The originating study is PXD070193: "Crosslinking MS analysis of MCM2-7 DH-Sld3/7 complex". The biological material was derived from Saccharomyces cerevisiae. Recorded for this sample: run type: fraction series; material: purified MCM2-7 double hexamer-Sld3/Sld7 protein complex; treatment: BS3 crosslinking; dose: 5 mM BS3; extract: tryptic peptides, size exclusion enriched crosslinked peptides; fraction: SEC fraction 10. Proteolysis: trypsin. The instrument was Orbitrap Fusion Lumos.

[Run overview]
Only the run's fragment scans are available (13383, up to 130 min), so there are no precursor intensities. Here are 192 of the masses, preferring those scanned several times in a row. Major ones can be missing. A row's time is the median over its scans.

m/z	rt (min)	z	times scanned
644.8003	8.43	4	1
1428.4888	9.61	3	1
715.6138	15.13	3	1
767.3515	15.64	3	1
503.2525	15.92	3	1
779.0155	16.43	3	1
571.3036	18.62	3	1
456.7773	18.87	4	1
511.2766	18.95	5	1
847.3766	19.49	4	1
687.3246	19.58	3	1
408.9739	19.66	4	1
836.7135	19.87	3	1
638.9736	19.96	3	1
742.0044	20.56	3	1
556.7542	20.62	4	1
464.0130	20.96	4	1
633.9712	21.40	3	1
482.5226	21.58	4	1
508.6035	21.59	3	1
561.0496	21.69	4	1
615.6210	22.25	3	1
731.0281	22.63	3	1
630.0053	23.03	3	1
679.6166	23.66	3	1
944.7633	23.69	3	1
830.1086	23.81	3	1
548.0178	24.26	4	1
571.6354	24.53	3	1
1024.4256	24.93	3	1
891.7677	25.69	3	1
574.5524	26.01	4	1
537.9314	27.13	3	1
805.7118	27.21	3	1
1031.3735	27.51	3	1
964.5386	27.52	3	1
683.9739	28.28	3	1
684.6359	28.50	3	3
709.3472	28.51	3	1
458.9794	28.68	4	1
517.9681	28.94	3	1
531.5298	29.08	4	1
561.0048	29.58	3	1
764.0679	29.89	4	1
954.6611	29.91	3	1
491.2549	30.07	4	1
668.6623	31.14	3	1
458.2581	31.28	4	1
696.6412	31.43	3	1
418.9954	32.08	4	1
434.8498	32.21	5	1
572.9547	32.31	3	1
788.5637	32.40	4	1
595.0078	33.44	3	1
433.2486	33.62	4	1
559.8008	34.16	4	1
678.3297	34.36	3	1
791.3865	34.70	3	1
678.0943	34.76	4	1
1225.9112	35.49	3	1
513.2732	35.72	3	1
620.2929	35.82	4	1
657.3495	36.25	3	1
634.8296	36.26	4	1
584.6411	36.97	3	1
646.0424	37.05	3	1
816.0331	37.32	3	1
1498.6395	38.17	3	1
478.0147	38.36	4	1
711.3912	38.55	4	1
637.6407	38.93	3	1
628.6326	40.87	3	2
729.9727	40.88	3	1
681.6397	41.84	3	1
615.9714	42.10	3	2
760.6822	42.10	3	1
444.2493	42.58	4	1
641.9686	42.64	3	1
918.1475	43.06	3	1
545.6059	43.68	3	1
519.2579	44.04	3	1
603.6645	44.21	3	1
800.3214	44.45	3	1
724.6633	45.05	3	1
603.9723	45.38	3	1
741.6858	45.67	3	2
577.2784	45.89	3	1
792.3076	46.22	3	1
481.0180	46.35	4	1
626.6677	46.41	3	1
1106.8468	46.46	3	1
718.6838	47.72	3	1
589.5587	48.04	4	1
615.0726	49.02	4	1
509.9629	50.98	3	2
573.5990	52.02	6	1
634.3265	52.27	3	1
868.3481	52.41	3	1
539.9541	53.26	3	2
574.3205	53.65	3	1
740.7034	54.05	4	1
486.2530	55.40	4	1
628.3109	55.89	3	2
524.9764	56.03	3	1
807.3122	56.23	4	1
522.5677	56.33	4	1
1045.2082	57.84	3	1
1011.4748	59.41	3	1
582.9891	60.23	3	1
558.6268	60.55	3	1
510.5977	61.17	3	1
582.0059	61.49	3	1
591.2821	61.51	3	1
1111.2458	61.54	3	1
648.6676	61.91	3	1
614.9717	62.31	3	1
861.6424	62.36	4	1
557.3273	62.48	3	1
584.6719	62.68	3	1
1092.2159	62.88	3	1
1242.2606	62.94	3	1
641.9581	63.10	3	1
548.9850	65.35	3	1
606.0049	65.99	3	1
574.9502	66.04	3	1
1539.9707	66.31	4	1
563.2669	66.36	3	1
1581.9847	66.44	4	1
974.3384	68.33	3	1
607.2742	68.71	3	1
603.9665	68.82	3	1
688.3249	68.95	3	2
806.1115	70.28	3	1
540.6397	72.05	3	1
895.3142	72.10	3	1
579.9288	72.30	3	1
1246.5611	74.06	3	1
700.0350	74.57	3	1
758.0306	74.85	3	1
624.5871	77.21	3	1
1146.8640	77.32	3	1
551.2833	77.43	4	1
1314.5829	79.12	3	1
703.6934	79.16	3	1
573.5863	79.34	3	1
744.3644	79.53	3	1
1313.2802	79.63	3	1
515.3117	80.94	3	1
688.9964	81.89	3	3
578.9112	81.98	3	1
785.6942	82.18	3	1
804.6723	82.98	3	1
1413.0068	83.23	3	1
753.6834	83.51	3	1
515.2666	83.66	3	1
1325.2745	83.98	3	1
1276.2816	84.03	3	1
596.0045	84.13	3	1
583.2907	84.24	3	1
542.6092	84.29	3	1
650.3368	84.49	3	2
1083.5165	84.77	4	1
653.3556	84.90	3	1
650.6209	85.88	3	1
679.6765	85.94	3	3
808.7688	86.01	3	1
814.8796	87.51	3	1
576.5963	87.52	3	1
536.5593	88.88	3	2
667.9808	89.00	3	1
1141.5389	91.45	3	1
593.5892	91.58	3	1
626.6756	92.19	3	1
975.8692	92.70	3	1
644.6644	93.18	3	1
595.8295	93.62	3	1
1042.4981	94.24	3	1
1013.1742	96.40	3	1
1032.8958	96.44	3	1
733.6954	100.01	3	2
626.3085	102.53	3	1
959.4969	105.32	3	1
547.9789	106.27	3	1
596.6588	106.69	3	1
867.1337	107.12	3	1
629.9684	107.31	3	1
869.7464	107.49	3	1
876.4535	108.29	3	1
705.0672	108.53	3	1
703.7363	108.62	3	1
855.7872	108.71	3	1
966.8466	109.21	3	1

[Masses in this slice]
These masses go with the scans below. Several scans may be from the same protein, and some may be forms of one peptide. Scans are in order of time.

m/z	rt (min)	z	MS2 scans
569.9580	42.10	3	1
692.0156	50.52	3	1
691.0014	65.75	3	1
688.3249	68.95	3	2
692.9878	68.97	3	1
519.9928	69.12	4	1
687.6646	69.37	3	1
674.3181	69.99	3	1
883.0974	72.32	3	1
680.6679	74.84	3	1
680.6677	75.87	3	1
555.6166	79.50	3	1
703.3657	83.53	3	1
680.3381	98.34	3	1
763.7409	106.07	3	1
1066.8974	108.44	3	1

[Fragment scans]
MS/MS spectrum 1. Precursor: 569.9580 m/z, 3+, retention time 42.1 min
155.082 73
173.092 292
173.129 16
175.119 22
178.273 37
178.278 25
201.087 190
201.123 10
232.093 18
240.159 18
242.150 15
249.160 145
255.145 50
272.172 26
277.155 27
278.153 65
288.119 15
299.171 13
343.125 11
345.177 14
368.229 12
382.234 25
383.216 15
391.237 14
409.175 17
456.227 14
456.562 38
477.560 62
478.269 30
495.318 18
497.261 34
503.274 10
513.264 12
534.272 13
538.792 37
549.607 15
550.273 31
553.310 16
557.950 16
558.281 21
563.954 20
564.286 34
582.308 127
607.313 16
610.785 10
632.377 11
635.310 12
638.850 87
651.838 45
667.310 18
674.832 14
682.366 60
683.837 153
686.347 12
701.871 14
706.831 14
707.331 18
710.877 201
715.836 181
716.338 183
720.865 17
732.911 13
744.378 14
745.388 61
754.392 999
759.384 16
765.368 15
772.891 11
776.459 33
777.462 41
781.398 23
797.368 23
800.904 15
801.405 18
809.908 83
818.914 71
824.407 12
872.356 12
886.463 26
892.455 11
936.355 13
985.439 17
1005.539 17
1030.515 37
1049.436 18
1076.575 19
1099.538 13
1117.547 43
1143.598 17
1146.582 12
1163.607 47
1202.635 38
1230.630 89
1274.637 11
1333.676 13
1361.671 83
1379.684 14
Assigned peaks:
754.39 → y14 2+
173.09 → a2
710.88 → y13 2+
201.09 → b2
582.31 → y10 2+
638.85 → y11 2+
809.91 → y15-H2O 2+
818.91 → y15 2+
278.15 → y2
745.39 → y14-H2O 2+
682.37 → y12 2+
1163.61 → y10
538.79 → y9 2+
564.29 → precursor-NH3 3+
478.27 → y4
563.95 → precursor-H2O 3+
1076.58 → y9
232.09 → int. SGS
1005.54 → y8
173.13 → int. SL-CO
607.31 → y5
288.12 → b3
345.18 → int. SGSL
391.24 → y3
701.87 → y13-H2O 2+
1146.58 → y10-NH3
892.46 → y7
503.27 → y8 2+
201.12 → int. SL
First choice: AESGSLSALREESLMK (99%)

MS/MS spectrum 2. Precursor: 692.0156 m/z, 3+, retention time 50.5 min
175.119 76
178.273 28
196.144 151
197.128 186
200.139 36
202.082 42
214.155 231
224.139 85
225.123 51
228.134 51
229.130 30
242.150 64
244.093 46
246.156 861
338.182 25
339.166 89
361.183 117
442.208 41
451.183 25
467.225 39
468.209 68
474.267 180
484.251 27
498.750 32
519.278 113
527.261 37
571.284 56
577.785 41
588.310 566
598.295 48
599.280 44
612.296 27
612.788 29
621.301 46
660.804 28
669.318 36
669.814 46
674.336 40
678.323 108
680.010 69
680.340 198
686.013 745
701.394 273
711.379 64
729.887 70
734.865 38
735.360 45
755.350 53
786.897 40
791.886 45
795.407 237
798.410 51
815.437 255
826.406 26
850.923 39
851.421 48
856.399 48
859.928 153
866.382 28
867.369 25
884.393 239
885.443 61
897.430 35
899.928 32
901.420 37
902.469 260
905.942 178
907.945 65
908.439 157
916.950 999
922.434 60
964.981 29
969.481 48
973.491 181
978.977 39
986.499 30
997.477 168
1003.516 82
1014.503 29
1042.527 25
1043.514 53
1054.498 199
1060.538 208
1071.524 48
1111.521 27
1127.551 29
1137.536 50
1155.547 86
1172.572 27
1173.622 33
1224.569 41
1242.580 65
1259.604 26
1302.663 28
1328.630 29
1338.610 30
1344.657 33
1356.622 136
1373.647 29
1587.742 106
Assigned peaks:
916.95 → y16 2+
246.16 → y2
686.01 → precursor-H2O 3+
588.31 → y5
701.39 → y6
902.47 → y8
815.44 → y7
884.39 → b7-NH3
795.41 → y14 2+
214.16 → a2
1060.54 → y10
1054.50 → b9-NH3
973.49 → y17 2+
474.27 → y4
905.94 → b16-H2O 2+
997.48 → b8-NH3
908.44 → y16-NH3 2+
859.93 → y15 2+
1356.62 → b12-NH3
361.18 → y3
678.32 → b12-H2O 2+
339.17 → b3-NH3
1155.55 → b10-NH3
224.14 → b2-H2O
1003.52 → y9
175.12 → y1
729.89 → y13 2+
468.21 → b4-NH3
907.95 → y16-H2O 2+
1242.58 → b11-NH3
242.15 → b2
885.44 → y8-NH3
571.28 → y5-NH3
755.35 → b6-NH3
1043.51 → y10-NH3
228.13 → int. LN
798.41 → y7-NH3
225.12 → b2-NH3
1071.52 → b9
851.42 → y15-NH3 2+
621.30 → b11-H2O 2+
244.09 → int. NE
791.89 → b14-H2O 2+
735.36 → b13-NH3 2+
202.08 → int. SN
577.79 → b10-H2O 2+
442.21 → b7-H2O 2+
786.90 → y14-NH3 2+
850.92 → y15-H2O 2+
467.23 → b4-H2O
734.87 → b13-H2O 2+
901.42 → b7
527.26 → b9-H2O 2+
200.14 → int. LN-CO
1173.62 → y11
498.75 → b8-H2O 2+
986.50 → y9-NH3
229.13 → y2-NH3
1014.50 → b8
1373.65 → b12
964.98 → y17-NH3 2+
1302.66 → y12
1172.57 → b10
1259.60 → b11
338.18 → b3-H2O
1042.53 → y10-H2O
First choice: QLNEMRELGTSNLNLDAR (99%)

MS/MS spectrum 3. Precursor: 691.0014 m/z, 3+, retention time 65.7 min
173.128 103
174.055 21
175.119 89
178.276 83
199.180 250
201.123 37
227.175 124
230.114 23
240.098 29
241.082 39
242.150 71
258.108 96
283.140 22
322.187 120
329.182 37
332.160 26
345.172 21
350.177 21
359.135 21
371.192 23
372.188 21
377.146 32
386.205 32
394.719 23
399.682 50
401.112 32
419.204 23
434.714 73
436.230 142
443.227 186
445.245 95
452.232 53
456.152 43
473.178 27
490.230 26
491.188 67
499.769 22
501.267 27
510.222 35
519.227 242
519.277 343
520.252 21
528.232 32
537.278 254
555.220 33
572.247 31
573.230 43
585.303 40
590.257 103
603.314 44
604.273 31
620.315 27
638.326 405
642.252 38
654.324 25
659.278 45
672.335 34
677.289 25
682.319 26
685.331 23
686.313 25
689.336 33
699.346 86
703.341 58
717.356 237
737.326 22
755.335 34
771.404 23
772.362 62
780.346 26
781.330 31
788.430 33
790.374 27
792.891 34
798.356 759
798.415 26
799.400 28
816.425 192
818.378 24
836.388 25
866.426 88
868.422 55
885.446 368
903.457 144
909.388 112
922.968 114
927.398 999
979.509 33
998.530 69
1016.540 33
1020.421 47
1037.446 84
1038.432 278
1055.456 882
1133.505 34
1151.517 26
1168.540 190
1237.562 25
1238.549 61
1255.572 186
Assigned peaks:
927.40 → y7
1055.46 → y8
798.36 → y6
638.33 → y5
885.45 → b8-H2O
1038.43 → y8-NH3
537.28 → y4
199.18 → a2
519.23 → y8-H2O 2+
717.36 → b6
816.43 → b7
1168.54 → y9
1255.57 → y10
903.46 → b8
436.23 → y3
227.18 → b2
322.19 → y2
909.39 → y7-H2O
173.13 → int. SI-CO
258.11 → int. QE
445.25 → b3
175.12 → y1
699.35 → b6-H2O
1037.45 → y8-H2O
242.15 → int. IQ
998.53 → b9-H2O
491.19 → int. W[Dioxidation]GTN
1238.55 → y10-NH3
399.68 → y6 2+
603.31 → b5
585.30 → b5-H2O
201.12 → int. SI
329.18 → int. SIQ
1016.54 → b9
788.43 → a7
528.23 → y8 2+
377.15 → int. W[Dioxidation]GT
781.33 → y6-NH3
240.10 → int. QE-H2O
799.40 → b7-NH3
620.32 → y5-H2O
490.23 → int. IW[Dioxidation]GT
780.35 → y6-H2O
798.42 → b7-H2O
332.16 → int. IW[Dioxidation]
1151.52 → y9-NH3
1237.56 → y10-H2O
230.11 → int. QE-CO
685.33 → precursor-NH3 3+
371.19 → int. IQE
419.20 → y3-NH3
520.25 → y4-NH3
372.19 → int. GTNV
359.14 → int. W[Dioxidation]GT-H2O
First choice: IIW[Dioxidation]GTNVSIQEC[Carbamidomethyl]TTNFR (90%)

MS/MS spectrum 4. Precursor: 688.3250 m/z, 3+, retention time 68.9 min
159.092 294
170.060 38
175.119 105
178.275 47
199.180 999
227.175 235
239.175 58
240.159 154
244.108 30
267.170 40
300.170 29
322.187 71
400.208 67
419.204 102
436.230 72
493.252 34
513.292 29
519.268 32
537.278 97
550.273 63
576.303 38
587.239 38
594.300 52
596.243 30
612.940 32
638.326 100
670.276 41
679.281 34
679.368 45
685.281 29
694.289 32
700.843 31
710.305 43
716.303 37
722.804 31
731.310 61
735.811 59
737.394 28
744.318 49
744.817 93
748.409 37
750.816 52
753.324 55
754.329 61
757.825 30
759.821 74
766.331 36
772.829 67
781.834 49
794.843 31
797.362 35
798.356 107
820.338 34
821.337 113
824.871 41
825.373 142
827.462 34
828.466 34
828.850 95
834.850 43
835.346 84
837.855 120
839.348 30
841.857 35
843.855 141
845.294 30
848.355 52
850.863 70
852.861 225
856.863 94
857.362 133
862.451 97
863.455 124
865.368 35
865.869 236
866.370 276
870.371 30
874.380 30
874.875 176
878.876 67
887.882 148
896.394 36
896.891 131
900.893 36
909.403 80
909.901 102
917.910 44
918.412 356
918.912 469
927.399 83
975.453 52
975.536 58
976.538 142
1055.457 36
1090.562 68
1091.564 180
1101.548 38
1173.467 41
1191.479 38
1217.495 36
Assigned peaks: none made
First choice: none found

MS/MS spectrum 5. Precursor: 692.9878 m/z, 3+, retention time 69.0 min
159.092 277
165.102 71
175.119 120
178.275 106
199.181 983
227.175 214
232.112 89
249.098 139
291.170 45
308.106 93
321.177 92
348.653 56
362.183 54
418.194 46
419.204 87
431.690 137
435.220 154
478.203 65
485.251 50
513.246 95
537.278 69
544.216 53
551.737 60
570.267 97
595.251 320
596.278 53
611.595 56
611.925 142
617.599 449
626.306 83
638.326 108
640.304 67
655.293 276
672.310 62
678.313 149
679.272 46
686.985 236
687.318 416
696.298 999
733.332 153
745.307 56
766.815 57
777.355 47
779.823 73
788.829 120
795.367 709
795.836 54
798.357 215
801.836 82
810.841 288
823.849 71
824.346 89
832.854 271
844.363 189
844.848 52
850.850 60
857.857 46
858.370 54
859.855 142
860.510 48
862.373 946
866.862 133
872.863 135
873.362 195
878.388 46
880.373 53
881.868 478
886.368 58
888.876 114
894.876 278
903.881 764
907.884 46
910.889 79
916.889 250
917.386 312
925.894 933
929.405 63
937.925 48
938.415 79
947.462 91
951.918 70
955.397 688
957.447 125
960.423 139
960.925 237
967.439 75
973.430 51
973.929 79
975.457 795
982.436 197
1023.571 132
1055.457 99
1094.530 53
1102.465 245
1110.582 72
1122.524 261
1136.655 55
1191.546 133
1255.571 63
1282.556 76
Assigned peaks: none made
First choice: unassigned

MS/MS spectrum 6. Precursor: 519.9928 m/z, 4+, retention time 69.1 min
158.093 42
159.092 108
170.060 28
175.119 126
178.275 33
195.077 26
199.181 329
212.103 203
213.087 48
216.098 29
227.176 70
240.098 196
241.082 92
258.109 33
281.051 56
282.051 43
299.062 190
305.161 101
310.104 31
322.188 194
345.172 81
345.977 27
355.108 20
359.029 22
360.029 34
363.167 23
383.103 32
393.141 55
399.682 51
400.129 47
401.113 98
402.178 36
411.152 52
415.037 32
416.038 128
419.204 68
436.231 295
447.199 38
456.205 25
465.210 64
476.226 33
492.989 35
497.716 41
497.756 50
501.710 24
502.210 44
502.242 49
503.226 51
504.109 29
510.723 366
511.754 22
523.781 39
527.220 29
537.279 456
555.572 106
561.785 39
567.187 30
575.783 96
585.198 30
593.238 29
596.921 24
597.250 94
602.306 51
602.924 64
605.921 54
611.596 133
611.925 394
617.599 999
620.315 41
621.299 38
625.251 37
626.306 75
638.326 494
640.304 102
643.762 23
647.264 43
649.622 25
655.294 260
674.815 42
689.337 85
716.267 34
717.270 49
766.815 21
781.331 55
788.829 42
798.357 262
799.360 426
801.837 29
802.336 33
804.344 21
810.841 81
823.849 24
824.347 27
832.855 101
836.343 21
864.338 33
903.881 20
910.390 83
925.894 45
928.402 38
Relative to scan 3, this peptide measures about 5.96 Da heavier. Shared peaks include that scan's b2, y1, y2, y3, y4, y5, y6 and y6 2+.
Assigned peaks:
638.33 → y5
537.28 → y4
199.18 → a2
436.23 → y3
798.36 → y6
322.19 → y2
175.12 → y1
159.09 → immonium W
305.16 → y2-NH3
832.86 → y14 2+
227.18 → b2
419.20 → y3-NH3
781.33 → y6-NH3
399.68 → y6 2+
925.89 → y15 2+
647.26 → y10 2+
158.09 → y1-NH3
620.32 → y5-H2O
621.30 → y5-NH3
824.35 → y14-NH3 2+
823.85 → y14-H2O 2+
363.17 → int. TNF
804.34 → y13 2+
First choice: IIWGTNVSIQEC[Carbamidomethyl]TTNFR plus a calcium ion in place of two protons (+37.947 Da), site not determined (90%)

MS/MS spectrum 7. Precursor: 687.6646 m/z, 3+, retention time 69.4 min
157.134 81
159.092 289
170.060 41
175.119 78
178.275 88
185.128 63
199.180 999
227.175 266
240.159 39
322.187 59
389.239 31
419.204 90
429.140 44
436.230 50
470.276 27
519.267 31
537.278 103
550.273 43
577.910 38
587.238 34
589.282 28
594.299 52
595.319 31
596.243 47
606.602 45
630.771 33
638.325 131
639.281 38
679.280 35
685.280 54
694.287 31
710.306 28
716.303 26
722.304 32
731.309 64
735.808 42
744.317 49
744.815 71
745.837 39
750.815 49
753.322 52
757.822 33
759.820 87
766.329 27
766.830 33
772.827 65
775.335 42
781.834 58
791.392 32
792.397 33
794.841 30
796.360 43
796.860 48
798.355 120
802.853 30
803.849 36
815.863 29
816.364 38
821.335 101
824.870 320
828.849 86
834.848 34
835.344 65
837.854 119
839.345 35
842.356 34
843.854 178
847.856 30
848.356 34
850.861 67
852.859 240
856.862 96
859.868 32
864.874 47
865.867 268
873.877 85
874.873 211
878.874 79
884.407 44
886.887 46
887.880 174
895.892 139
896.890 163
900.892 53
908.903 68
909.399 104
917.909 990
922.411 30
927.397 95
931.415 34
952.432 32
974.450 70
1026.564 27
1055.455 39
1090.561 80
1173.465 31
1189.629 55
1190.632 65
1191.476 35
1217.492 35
Assigned peaks: none made
First choice: no confident match

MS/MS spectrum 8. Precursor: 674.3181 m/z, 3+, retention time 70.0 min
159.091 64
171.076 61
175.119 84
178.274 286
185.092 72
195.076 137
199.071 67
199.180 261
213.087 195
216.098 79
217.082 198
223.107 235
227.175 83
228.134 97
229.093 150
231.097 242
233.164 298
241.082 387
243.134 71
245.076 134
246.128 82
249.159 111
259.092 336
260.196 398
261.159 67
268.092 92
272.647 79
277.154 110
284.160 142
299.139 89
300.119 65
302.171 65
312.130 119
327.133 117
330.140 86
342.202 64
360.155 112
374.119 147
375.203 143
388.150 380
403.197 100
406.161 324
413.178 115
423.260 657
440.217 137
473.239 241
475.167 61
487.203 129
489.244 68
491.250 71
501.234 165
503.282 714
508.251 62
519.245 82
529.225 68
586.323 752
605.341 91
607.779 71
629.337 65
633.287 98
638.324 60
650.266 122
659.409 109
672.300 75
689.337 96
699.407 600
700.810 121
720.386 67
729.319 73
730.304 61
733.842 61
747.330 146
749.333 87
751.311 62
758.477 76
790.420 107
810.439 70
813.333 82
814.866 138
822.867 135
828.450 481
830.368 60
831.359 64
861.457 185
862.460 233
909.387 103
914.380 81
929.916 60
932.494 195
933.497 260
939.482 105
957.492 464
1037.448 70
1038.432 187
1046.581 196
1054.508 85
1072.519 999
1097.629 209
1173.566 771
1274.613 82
Assigned peaks:
1072.52 → y8
1173.57 → y9
586.32 → y4
423.26 → y3
699.41 → y5
828.45 → y6
957.49 → y7
260.20 → y2
241.08 → b2-H2O
388.15 → b3-H2O
259.09 → b2
406.16 → b3
233.16 → int. FI-CO
231.10 → a2
217.08 → int. TD
501.23 → b4-H2O
229.09 → int. NN
374.12 → int. DEE
747.33 → b6
375.20 → int. FIN
440.22 → int. LYY
245.08 → int. DE
487.20 → int. DEEL
312.13 → int. NNT-H2O
327.13 → int. YY
249.16 → int. LY-CO
277.15 → int. LY
939.48 → y7-H2O
633.29 → b5
228.13 → int. IN
299.14 → int. YY-CO
330.14 → int. NNT
1054.51 → y8-H2O
519.25 → b4
1274.61 → y10
216.10 → int. NT
729.32 → b6-H2O
491.25 → a4
243.13 → int. EL
810.44 → y6-H2O
489.24 → int. FINN
261.16 → int. FI
199.07 → int. TD-H2O
831.36 → b7-NH3
730.30 → b6-NH3
475.17 → int. TDEE
830.37 → b7-H2O
First choice: EEFINNTTDEELYYIK (99%)

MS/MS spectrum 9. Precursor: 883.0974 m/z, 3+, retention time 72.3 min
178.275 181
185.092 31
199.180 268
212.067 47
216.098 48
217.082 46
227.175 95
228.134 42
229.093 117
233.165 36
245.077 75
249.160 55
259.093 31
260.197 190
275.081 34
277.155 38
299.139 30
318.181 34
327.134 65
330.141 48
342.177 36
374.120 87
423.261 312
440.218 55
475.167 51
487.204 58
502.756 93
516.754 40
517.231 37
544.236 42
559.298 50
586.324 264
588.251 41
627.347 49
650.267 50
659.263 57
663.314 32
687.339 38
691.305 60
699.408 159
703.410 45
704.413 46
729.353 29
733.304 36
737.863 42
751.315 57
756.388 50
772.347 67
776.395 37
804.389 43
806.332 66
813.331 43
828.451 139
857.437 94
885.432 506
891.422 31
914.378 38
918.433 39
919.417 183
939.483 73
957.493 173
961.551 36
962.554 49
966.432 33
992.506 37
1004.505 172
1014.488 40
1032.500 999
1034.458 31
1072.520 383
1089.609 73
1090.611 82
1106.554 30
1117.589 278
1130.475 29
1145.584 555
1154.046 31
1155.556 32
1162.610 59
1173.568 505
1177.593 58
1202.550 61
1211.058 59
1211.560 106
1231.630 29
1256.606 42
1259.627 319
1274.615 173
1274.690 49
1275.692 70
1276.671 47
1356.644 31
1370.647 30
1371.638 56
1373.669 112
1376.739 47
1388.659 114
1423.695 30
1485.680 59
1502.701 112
Against scan 8, this peptide measures about 626.34 Da heavier. Recurring here: that scan's y3, y4, y5, y6, y7, y8, y9 and y10. Shifted by that mass: that scan's b2 to 885.43 (b7 here), b3 to 1032.50 (b8 here), b4 to 1145.58 (b9 here), b5 to 1259.63 (b10 here), b6 to 1373.67 (b11 here).
Assigned peaks:
1032.50 → b8
1145.58 → b9
885.43 → b7
1173.57 → y9
1072.52 → y8
1259.63 → b10
423.26 → y3
1117.59 → a9
199.18 → a2
586.32 → y4
260.20 → y2
957.49 → y7
1274.62 → y10
1004.51 → a8
699.41 → y5
828.45 → y6
229.09 → int. NN
1388.66 → y11
1502.70 → y12
1373.67 → b11
1211.56 → y19 2+ isotope
227.18 → b2
857.44 → a7
374.12 → int. DEE
245.08 → int. DE
939.48 → y7-H2O
327.13 → int. YY
1202.55 → y19-NH3 2+
1485.68 → y12-NH3
1211.06 → y19 2+
487.20 → int. DEEL
1371.64 → y11-NH3
440.22 → int. LYY
249.16 → int. LY-CO
475.17 → int. TDEE
756.39 → b6
627.35 → b5
216.10 → int. NT
330.14 → int. NNT
217.08 → int. TD
1256.61 → y10-H2O
737.86 → b12 2+
544.24 → int. EREE
228.13 → int. IN
516.75 → b8 2+
1014.49 → b8-H2O
277.16 → int. LY
687.34 → b11 2+
342.18 → int. INN
966.43 → b16-NH3 2+
1155.56 → y9-H2O
259.09 → int. EE
1356.64 → b11-NH3
299.14 → int. YY-CO
1370.65 → y11-H2O
1231.63 → a10
729.35 → b12-NH3 2+
First choice: ILDEREEFINNTTDEELYYIK (99%)

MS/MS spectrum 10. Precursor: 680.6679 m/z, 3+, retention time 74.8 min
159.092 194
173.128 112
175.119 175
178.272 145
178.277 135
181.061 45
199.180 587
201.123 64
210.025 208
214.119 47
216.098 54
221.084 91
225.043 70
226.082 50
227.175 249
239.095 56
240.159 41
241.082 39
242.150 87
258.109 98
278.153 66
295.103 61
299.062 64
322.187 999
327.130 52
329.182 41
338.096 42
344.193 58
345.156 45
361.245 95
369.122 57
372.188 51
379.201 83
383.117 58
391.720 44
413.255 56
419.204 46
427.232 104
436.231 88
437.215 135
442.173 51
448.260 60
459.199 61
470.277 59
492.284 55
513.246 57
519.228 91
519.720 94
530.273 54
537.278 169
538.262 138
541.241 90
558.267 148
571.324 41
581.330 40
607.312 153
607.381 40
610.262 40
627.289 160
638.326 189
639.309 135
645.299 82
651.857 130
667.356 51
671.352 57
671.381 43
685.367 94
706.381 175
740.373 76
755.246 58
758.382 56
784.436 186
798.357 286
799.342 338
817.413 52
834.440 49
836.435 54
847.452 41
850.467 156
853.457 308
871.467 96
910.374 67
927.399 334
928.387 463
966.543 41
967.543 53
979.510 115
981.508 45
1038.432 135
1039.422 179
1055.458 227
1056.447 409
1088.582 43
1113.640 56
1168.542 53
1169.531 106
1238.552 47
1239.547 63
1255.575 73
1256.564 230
Against scan 3, the neutral mass is about 31.00 Da lighter. Recurring here: that scan's b2, y1 and y2.
Assigned peaks:
322.19 → y2
199.18 → a2
928.39 → y7
1056.45 → y8
799.34 → y6
853.46 → b8-H2O
227.18 → b2
1256.56 → y10
159.09 → immonium W
784.44 → b7
1039.42 → y8-NH3
175.12 → y1
538.26 → y4
639.31 → y5
437.22 → y3
1038.43 → y8-H2O
173.13 → int. SI-CO
1169.53 → y9
258.11 → int. QE
871.47 → b8
685.37 → b6
519.72 → y8-H2O 2+
242.15 → int. IQ
910.37 → y7-H2O
201.12 → int. SI
1239.55 → y10-H2O isotope
459.20 → int. WGTN
470.28 → b4
413.26 → b3
216.10 → int. TN
372.19 → int. GTNV
667.36 → b6-H2O
1238.55 → y10-H2O
214.12 → int. NV
419.20 → y3-H2O
345.16 → int. WGT
966.54 → b9-H2O
329.18 → int. SIQ
571.32 → b5
First choice: IIWGTNVSIQEC[Carbamidomethyl]TTN[Deamidated]FR (95%)

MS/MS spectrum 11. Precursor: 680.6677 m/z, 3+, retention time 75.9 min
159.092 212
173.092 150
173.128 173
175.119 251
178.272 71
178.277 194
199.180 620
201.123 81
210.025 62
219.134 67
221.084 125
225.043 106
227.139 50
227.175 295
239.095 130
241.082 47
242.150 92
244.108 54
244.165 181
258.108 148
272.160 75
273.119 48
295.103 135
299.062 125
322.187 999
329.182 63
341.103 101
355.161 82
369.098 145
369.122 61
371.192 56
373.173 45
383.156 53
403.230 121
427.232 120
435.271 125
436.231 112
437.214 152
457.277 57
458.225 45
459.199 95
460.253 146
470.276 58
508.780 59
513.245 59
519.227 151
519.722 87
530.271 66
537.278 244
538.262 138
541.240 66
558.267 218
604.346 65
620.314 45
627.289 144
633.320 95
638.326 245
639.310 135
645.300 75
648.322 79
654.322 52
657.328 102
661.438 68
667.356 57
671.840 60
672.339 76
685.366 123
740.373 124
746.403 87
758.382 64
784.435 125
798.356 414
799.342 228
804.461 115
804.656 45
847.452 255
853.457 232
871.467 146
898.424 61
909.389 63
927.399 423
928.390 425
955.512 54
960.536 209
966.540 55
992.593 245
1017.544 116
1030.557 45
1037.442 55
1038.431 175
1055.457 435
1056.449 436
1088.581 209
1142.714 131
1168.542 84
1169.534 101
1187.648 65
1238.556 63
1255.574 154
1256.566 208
Assigned peaks:
322.19 → y2
199.18 → a2
1055.46 → y8
927.40 → y7
798.36 → y6
227.18 → b2
175.12 → y1
638.33 → y5
537.28 → y4
853.46 → b8-H2O
159.09 → immonium W
1038.43 → y8-NH3
173.13 → int. SI-CO
1255.57 → y10
519.23 → y8-H2O 2+
258.11 → int. QE
871.47 → b8
784.44 → b7
685.37 → b6
436.23 → y3
459.20 → int. WGTN
242.15 → int. IQ
519.72 → y8-NH3 2+
1168.54 → y9
201.12 → int. SI
1238.56 → y10-NH3
329.18 → int. SIQ
909.39 → y7-H2O
470.28 → b4
667.36 → b6-H2O
371.19 → int. IQE
966.54 → b9-H2O
1037.44 → y8-H2O
244.11 → int. WG
273.12 → int. GTN
620.31 → y5-H2O
458.23 → int. SIQE
First choice: IIWGTNVSIQEC[Carbamidomethyl]TTNFR with an M+1 precursor (80%); else IIWGTNVSIQ[Deamidated]EC[Carbamidomethyl]TTNFR (10%)

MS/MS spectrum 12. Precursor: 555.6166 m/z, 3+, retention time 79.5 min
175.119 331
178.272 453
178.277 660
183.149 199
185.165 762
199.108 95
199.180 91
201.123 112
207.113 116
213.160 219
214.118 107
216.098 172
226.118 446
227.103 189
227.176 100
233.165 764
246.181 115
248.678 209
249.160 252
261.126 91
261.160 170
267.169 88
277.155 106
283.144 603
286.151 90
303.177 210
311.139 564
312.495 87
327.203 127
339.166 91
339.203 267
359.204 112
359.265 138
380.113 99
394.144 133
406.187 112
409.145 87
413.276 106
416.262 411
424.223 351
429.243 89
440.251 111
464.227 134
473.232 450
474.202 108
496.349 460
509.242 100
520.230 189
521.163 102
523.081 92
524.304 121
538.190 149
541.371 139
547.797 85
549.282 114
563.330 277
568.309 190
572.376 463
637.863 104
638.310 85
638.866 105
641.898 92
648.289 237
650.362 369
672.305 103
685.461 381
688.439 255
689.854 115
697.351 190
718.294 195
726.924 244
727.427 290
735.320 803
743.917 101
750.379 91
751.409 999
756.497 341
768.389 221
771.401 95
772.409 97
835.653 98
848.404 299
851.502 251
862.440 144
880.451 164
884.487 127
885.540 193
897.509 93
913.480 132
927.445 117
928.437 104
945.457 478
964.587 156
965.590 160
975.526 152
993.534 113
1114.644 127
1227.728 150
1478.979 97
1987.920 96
Assigned peaks:
751.41 → y6
233.17 → a2
416.26 → y3
650.36 → y5
424.22 → b3
175.12 → y1
563.33 → y4
303.18 → y2
261.16 → b2
880.45 → y7
975.53 → y8-H2O
862.44 → y7-H2O
993.53 → y8
672.31 → b5
750.38 → y12-H2O 2+
286.15 → y2-NH3
First choice: FIYTM[Oxidation]LETSFLQR (99%)

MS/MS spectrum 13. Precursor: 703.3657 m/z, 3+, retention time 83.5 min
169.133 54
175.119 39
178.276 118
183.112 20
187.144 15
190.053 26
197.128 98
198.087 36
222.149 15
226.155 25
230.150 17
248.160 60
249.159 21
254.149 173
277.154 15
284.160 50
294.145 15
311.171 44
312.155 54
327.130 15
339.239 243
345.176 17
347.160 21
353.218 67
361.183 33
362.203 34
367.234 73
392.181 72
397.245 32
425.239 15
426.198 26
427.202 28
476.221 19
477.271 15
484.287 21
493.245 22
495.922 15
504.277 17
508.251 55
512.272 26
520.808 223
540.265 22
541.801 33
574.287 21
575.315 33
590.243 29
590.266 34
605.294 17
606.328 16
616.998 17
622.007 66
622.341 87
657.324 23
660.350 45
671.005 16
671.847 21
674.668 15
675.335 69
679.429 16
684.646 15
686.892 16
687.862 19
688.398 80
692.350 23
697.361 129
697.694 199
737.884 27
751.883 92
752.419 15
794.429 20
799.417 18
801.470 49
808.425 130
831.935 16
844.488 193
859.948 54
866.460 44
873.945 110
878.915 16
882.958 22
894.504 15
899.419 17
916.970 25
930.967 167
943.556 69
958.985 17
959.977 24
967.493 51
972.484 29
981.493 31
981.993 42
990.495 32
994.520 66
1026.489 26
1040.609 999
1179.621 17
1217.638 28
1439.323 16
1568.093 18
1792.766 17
Assigned peaks:
697.69 → precursor-NH3 3+
930.97 → b15 2+
808.43 → b13 2+
697.36 → precursor-H2O 3+
873.95 → b14 2+
751.88 → b12 2+
622.34 → y15 3+ isotope
622.01 → y15 3+
248.16 → y2
660.35 → y16 3+
981.99 → b16 2+ isotope
362.20 → y3
541.80 → b9 2+
981.49 → b16 2+
972.48 → b16-H2O 2+
1026.49 → y8
493.25 → y4
484.29 → b8 2+
476.22 → y4-NH3
799.42 → b13-H2O 2+
345.18 → y3-NH3
230.15 → y2-H2O
606.33 → y5
831.94 → y13-NH3 2+
First choice: EDLARLLRDYQELMNTK (90%)

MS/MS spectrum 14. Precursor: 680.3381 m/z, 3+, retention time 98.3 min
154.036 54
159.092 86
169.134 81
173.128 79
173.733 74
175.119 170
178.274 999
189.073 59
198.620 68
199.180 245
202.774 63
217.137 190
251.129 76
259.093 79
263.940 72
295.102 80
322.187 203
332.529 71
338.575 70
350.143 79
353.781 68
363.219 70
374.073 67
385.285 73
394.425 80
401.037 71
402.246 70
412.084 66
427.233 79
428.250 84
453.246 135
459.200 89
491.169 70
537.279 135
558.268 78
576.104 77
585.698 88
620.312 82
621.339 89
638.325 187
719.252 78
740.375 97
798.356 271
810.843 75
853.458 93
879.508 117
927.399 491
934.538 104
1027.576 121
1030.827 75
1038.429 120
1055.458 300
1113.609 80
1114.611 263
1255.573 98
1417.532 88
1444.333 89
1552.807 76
Relative to scan 10, this peptide measures about 0.99 Da lighter. The peaks in common include that scan's y1 and y2. Moved by the same mass: scan 10's y4 to 537.28, y5 to 638.33, y6 to 798.36, y7 to 927.40, y8 to 1055.46.
Assigned peaks:
927.40 → y7
1055.46 → y8
798.36 → y6
199.18 → a2
322.19 → y2
638.33 → y5
175.12 → y1
537.28 → y4
1038.43 → y8-NH3
1255.57 → y10
853.46 → b8-H2O
459.20 → int. WGTN
159.09 → immonium W
428.25 → int. VSIQ
620.31 → y5-H2O
First choice: IIWGTNVSIQEC[Carbamidomethyl]TTNFR (99%)

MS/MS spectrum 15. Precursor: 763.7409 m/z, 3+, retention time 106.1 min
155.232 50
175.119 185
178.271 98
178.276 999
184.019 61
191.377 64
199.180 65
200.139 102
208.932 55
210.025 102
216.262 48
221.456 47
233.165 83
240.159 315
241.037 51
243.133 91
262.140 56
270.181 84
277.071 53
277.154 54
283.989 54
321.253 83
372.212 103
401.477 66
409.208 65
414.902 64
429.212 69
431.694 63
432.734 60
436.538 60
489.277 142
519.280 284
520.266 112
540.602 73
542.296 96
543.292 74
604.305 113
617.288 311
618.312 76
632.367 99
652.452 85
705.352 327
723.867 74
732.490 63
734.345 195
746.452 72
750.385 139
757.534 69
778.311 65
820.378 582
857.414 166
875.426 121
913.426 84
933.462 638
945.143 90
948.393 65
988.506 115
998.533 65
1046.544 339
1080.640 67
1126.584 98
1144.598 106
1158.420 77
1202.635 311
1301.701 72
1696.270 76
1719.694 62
Assigned peaks:
933.46 → y8
820.38 → y7
1046.54 → y9
705.35 → y6
1202.64 → y11
175.12 → y1
857.41 → b8-H2O
489.28 → y4
875.43 → b8
988.51 → b9
604.31 → y5
1144.60 → b11
200.14 → a2
1126.58 → b11-H2O
542.30 → b5-NH3
270.18 → int. IVG
1301.70 → y12
429.21 → b4-NH3
First choice: QVAFINDSIVGVLLDTDNLSR (99%)

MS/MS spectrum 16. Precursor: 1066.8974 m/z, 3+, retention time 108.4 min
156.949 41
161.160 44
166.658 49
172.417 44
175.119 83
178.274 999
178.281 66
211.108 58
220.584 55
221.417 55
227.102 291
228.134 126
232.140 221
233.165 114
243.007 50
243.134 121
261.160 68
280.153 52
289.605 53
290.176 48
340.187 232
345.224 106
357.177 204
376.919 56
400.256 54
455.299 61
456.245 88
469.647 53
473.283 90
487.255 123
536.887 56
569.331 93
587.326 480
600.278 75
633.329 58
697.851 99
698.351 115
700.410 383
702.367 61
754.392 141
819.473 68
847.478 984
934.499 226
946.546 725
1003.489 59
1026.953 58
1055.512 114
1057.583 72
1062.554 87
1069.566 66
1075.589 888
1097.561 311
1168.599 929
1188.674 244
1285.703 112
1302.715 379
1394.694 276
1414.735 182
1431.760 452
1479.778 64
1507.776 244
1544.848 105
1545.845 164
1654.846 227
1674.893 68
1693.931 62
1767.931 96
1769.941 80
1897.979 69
Assigned peaks:
847.48 → y7
1168.60 → b10
1075.59 → y9
946.55 → y8
587.33 → y5
1431.76 → y12
700.41 → y6
1302.72 → y11
1097.56 → b9
227.10 → int. PE
1394.69 → b12
1188.67 → y10
1507.78 → b13
340.19 → int. PEL
1654.85 → b14
934.50 → b8
232.14 → y2
357.18 → int. IEN
1414.74 → y12-NH3
1545.85 → y13 isotope
754.39 → b13 2+
228.13 → b2
487.26 → int. PELF
243.13 → int. EL
698.35 → b12 2+ isotope
233.17 → int. LF-CO
345.22 → y3
1544.85 → y13
697.85 → b12 2+
1767.93 → b15
569.33 → b5
473.28 → y4
456.25 → b4
1062.55 → b18 2+
175.12 → y1
1057.58 → y9-H2O
1674.89 → y14-NH3
261.16 → int. LF
819.47 → b7
1069.57 → a9
1479.78 → a13
633.33 → b11 2+
211.11 → b2-NH3
First choice: INLDILHDYAPELFIENLEVFINQIGR (99%)

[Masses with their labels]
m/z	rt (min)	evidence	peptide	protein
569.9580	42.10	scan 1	AESGSLSALREESLMK	ORC5
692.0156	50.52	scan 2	QLNEMRELGTSNLNLDAR	MCM4
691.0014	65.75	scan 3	IIW[Dioxidation]GTNVSIQEC[Carbamidomethyl]TTNFR	MCM4
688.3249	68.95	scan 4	unknown	-
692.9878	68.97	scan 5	unknown	-
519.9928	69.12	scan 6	IIWGTNVSIQEC[Carbamidomethyl]TTNFR, carrying a calcium ion in place of two protons (+37.947 Da) at an undetermined site	MCM4
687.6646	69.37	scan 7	unknown	-
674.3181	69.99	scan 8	EEFINNTTDEELYYIK	MCM4
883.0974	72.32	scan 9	ILDEREEFINNTTDEELYYIK	MCM4
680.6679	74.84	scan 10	IIWGTNVSIQEC[Carbamidomethyl]TTN[Deamidated]FR	MCM4
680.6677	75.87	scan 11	IIWGTNVSIQEC[Carbamidomethyl]TTNFR with an M+1 precursor (uncertain)	MCM4
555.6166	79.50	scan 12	FIYTM[Oxidation]LETSFLQR	ORC5
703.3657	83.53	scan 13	EDLARLLRDYQELMNTK	-
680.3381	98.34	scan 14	IIWGTNVSIQEC[Carbamidomethyl]TTNFR	MCM4
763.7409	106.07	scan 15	QVAFINDSIVGVLLDTDNLSR	IKI3
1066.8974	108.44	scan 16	INLDILHDYAPELFIENLEVFINQIGR	IKI3

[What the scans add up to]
- Scans 1 and 12: 2 peptides of Origin recognition complex subunit 5 (ORC5, P50874). These scans cover residues 166-178 and 400-415 of its 479 residues.
- Scans 2, 3, 6, 8, 9, 10, 11 and 14: 4 peptides of DNA replication licensing factor MCM4 (MCM4, P30665). These scans cover residues 179-195 and 208-246 of its 933 residues.
- Scans 15 and 16: 2 peptides of Elongator complex protein 1 (IKI3, Q06706). These scans cover residues 532-552 and 770-796 of its 1349 residues.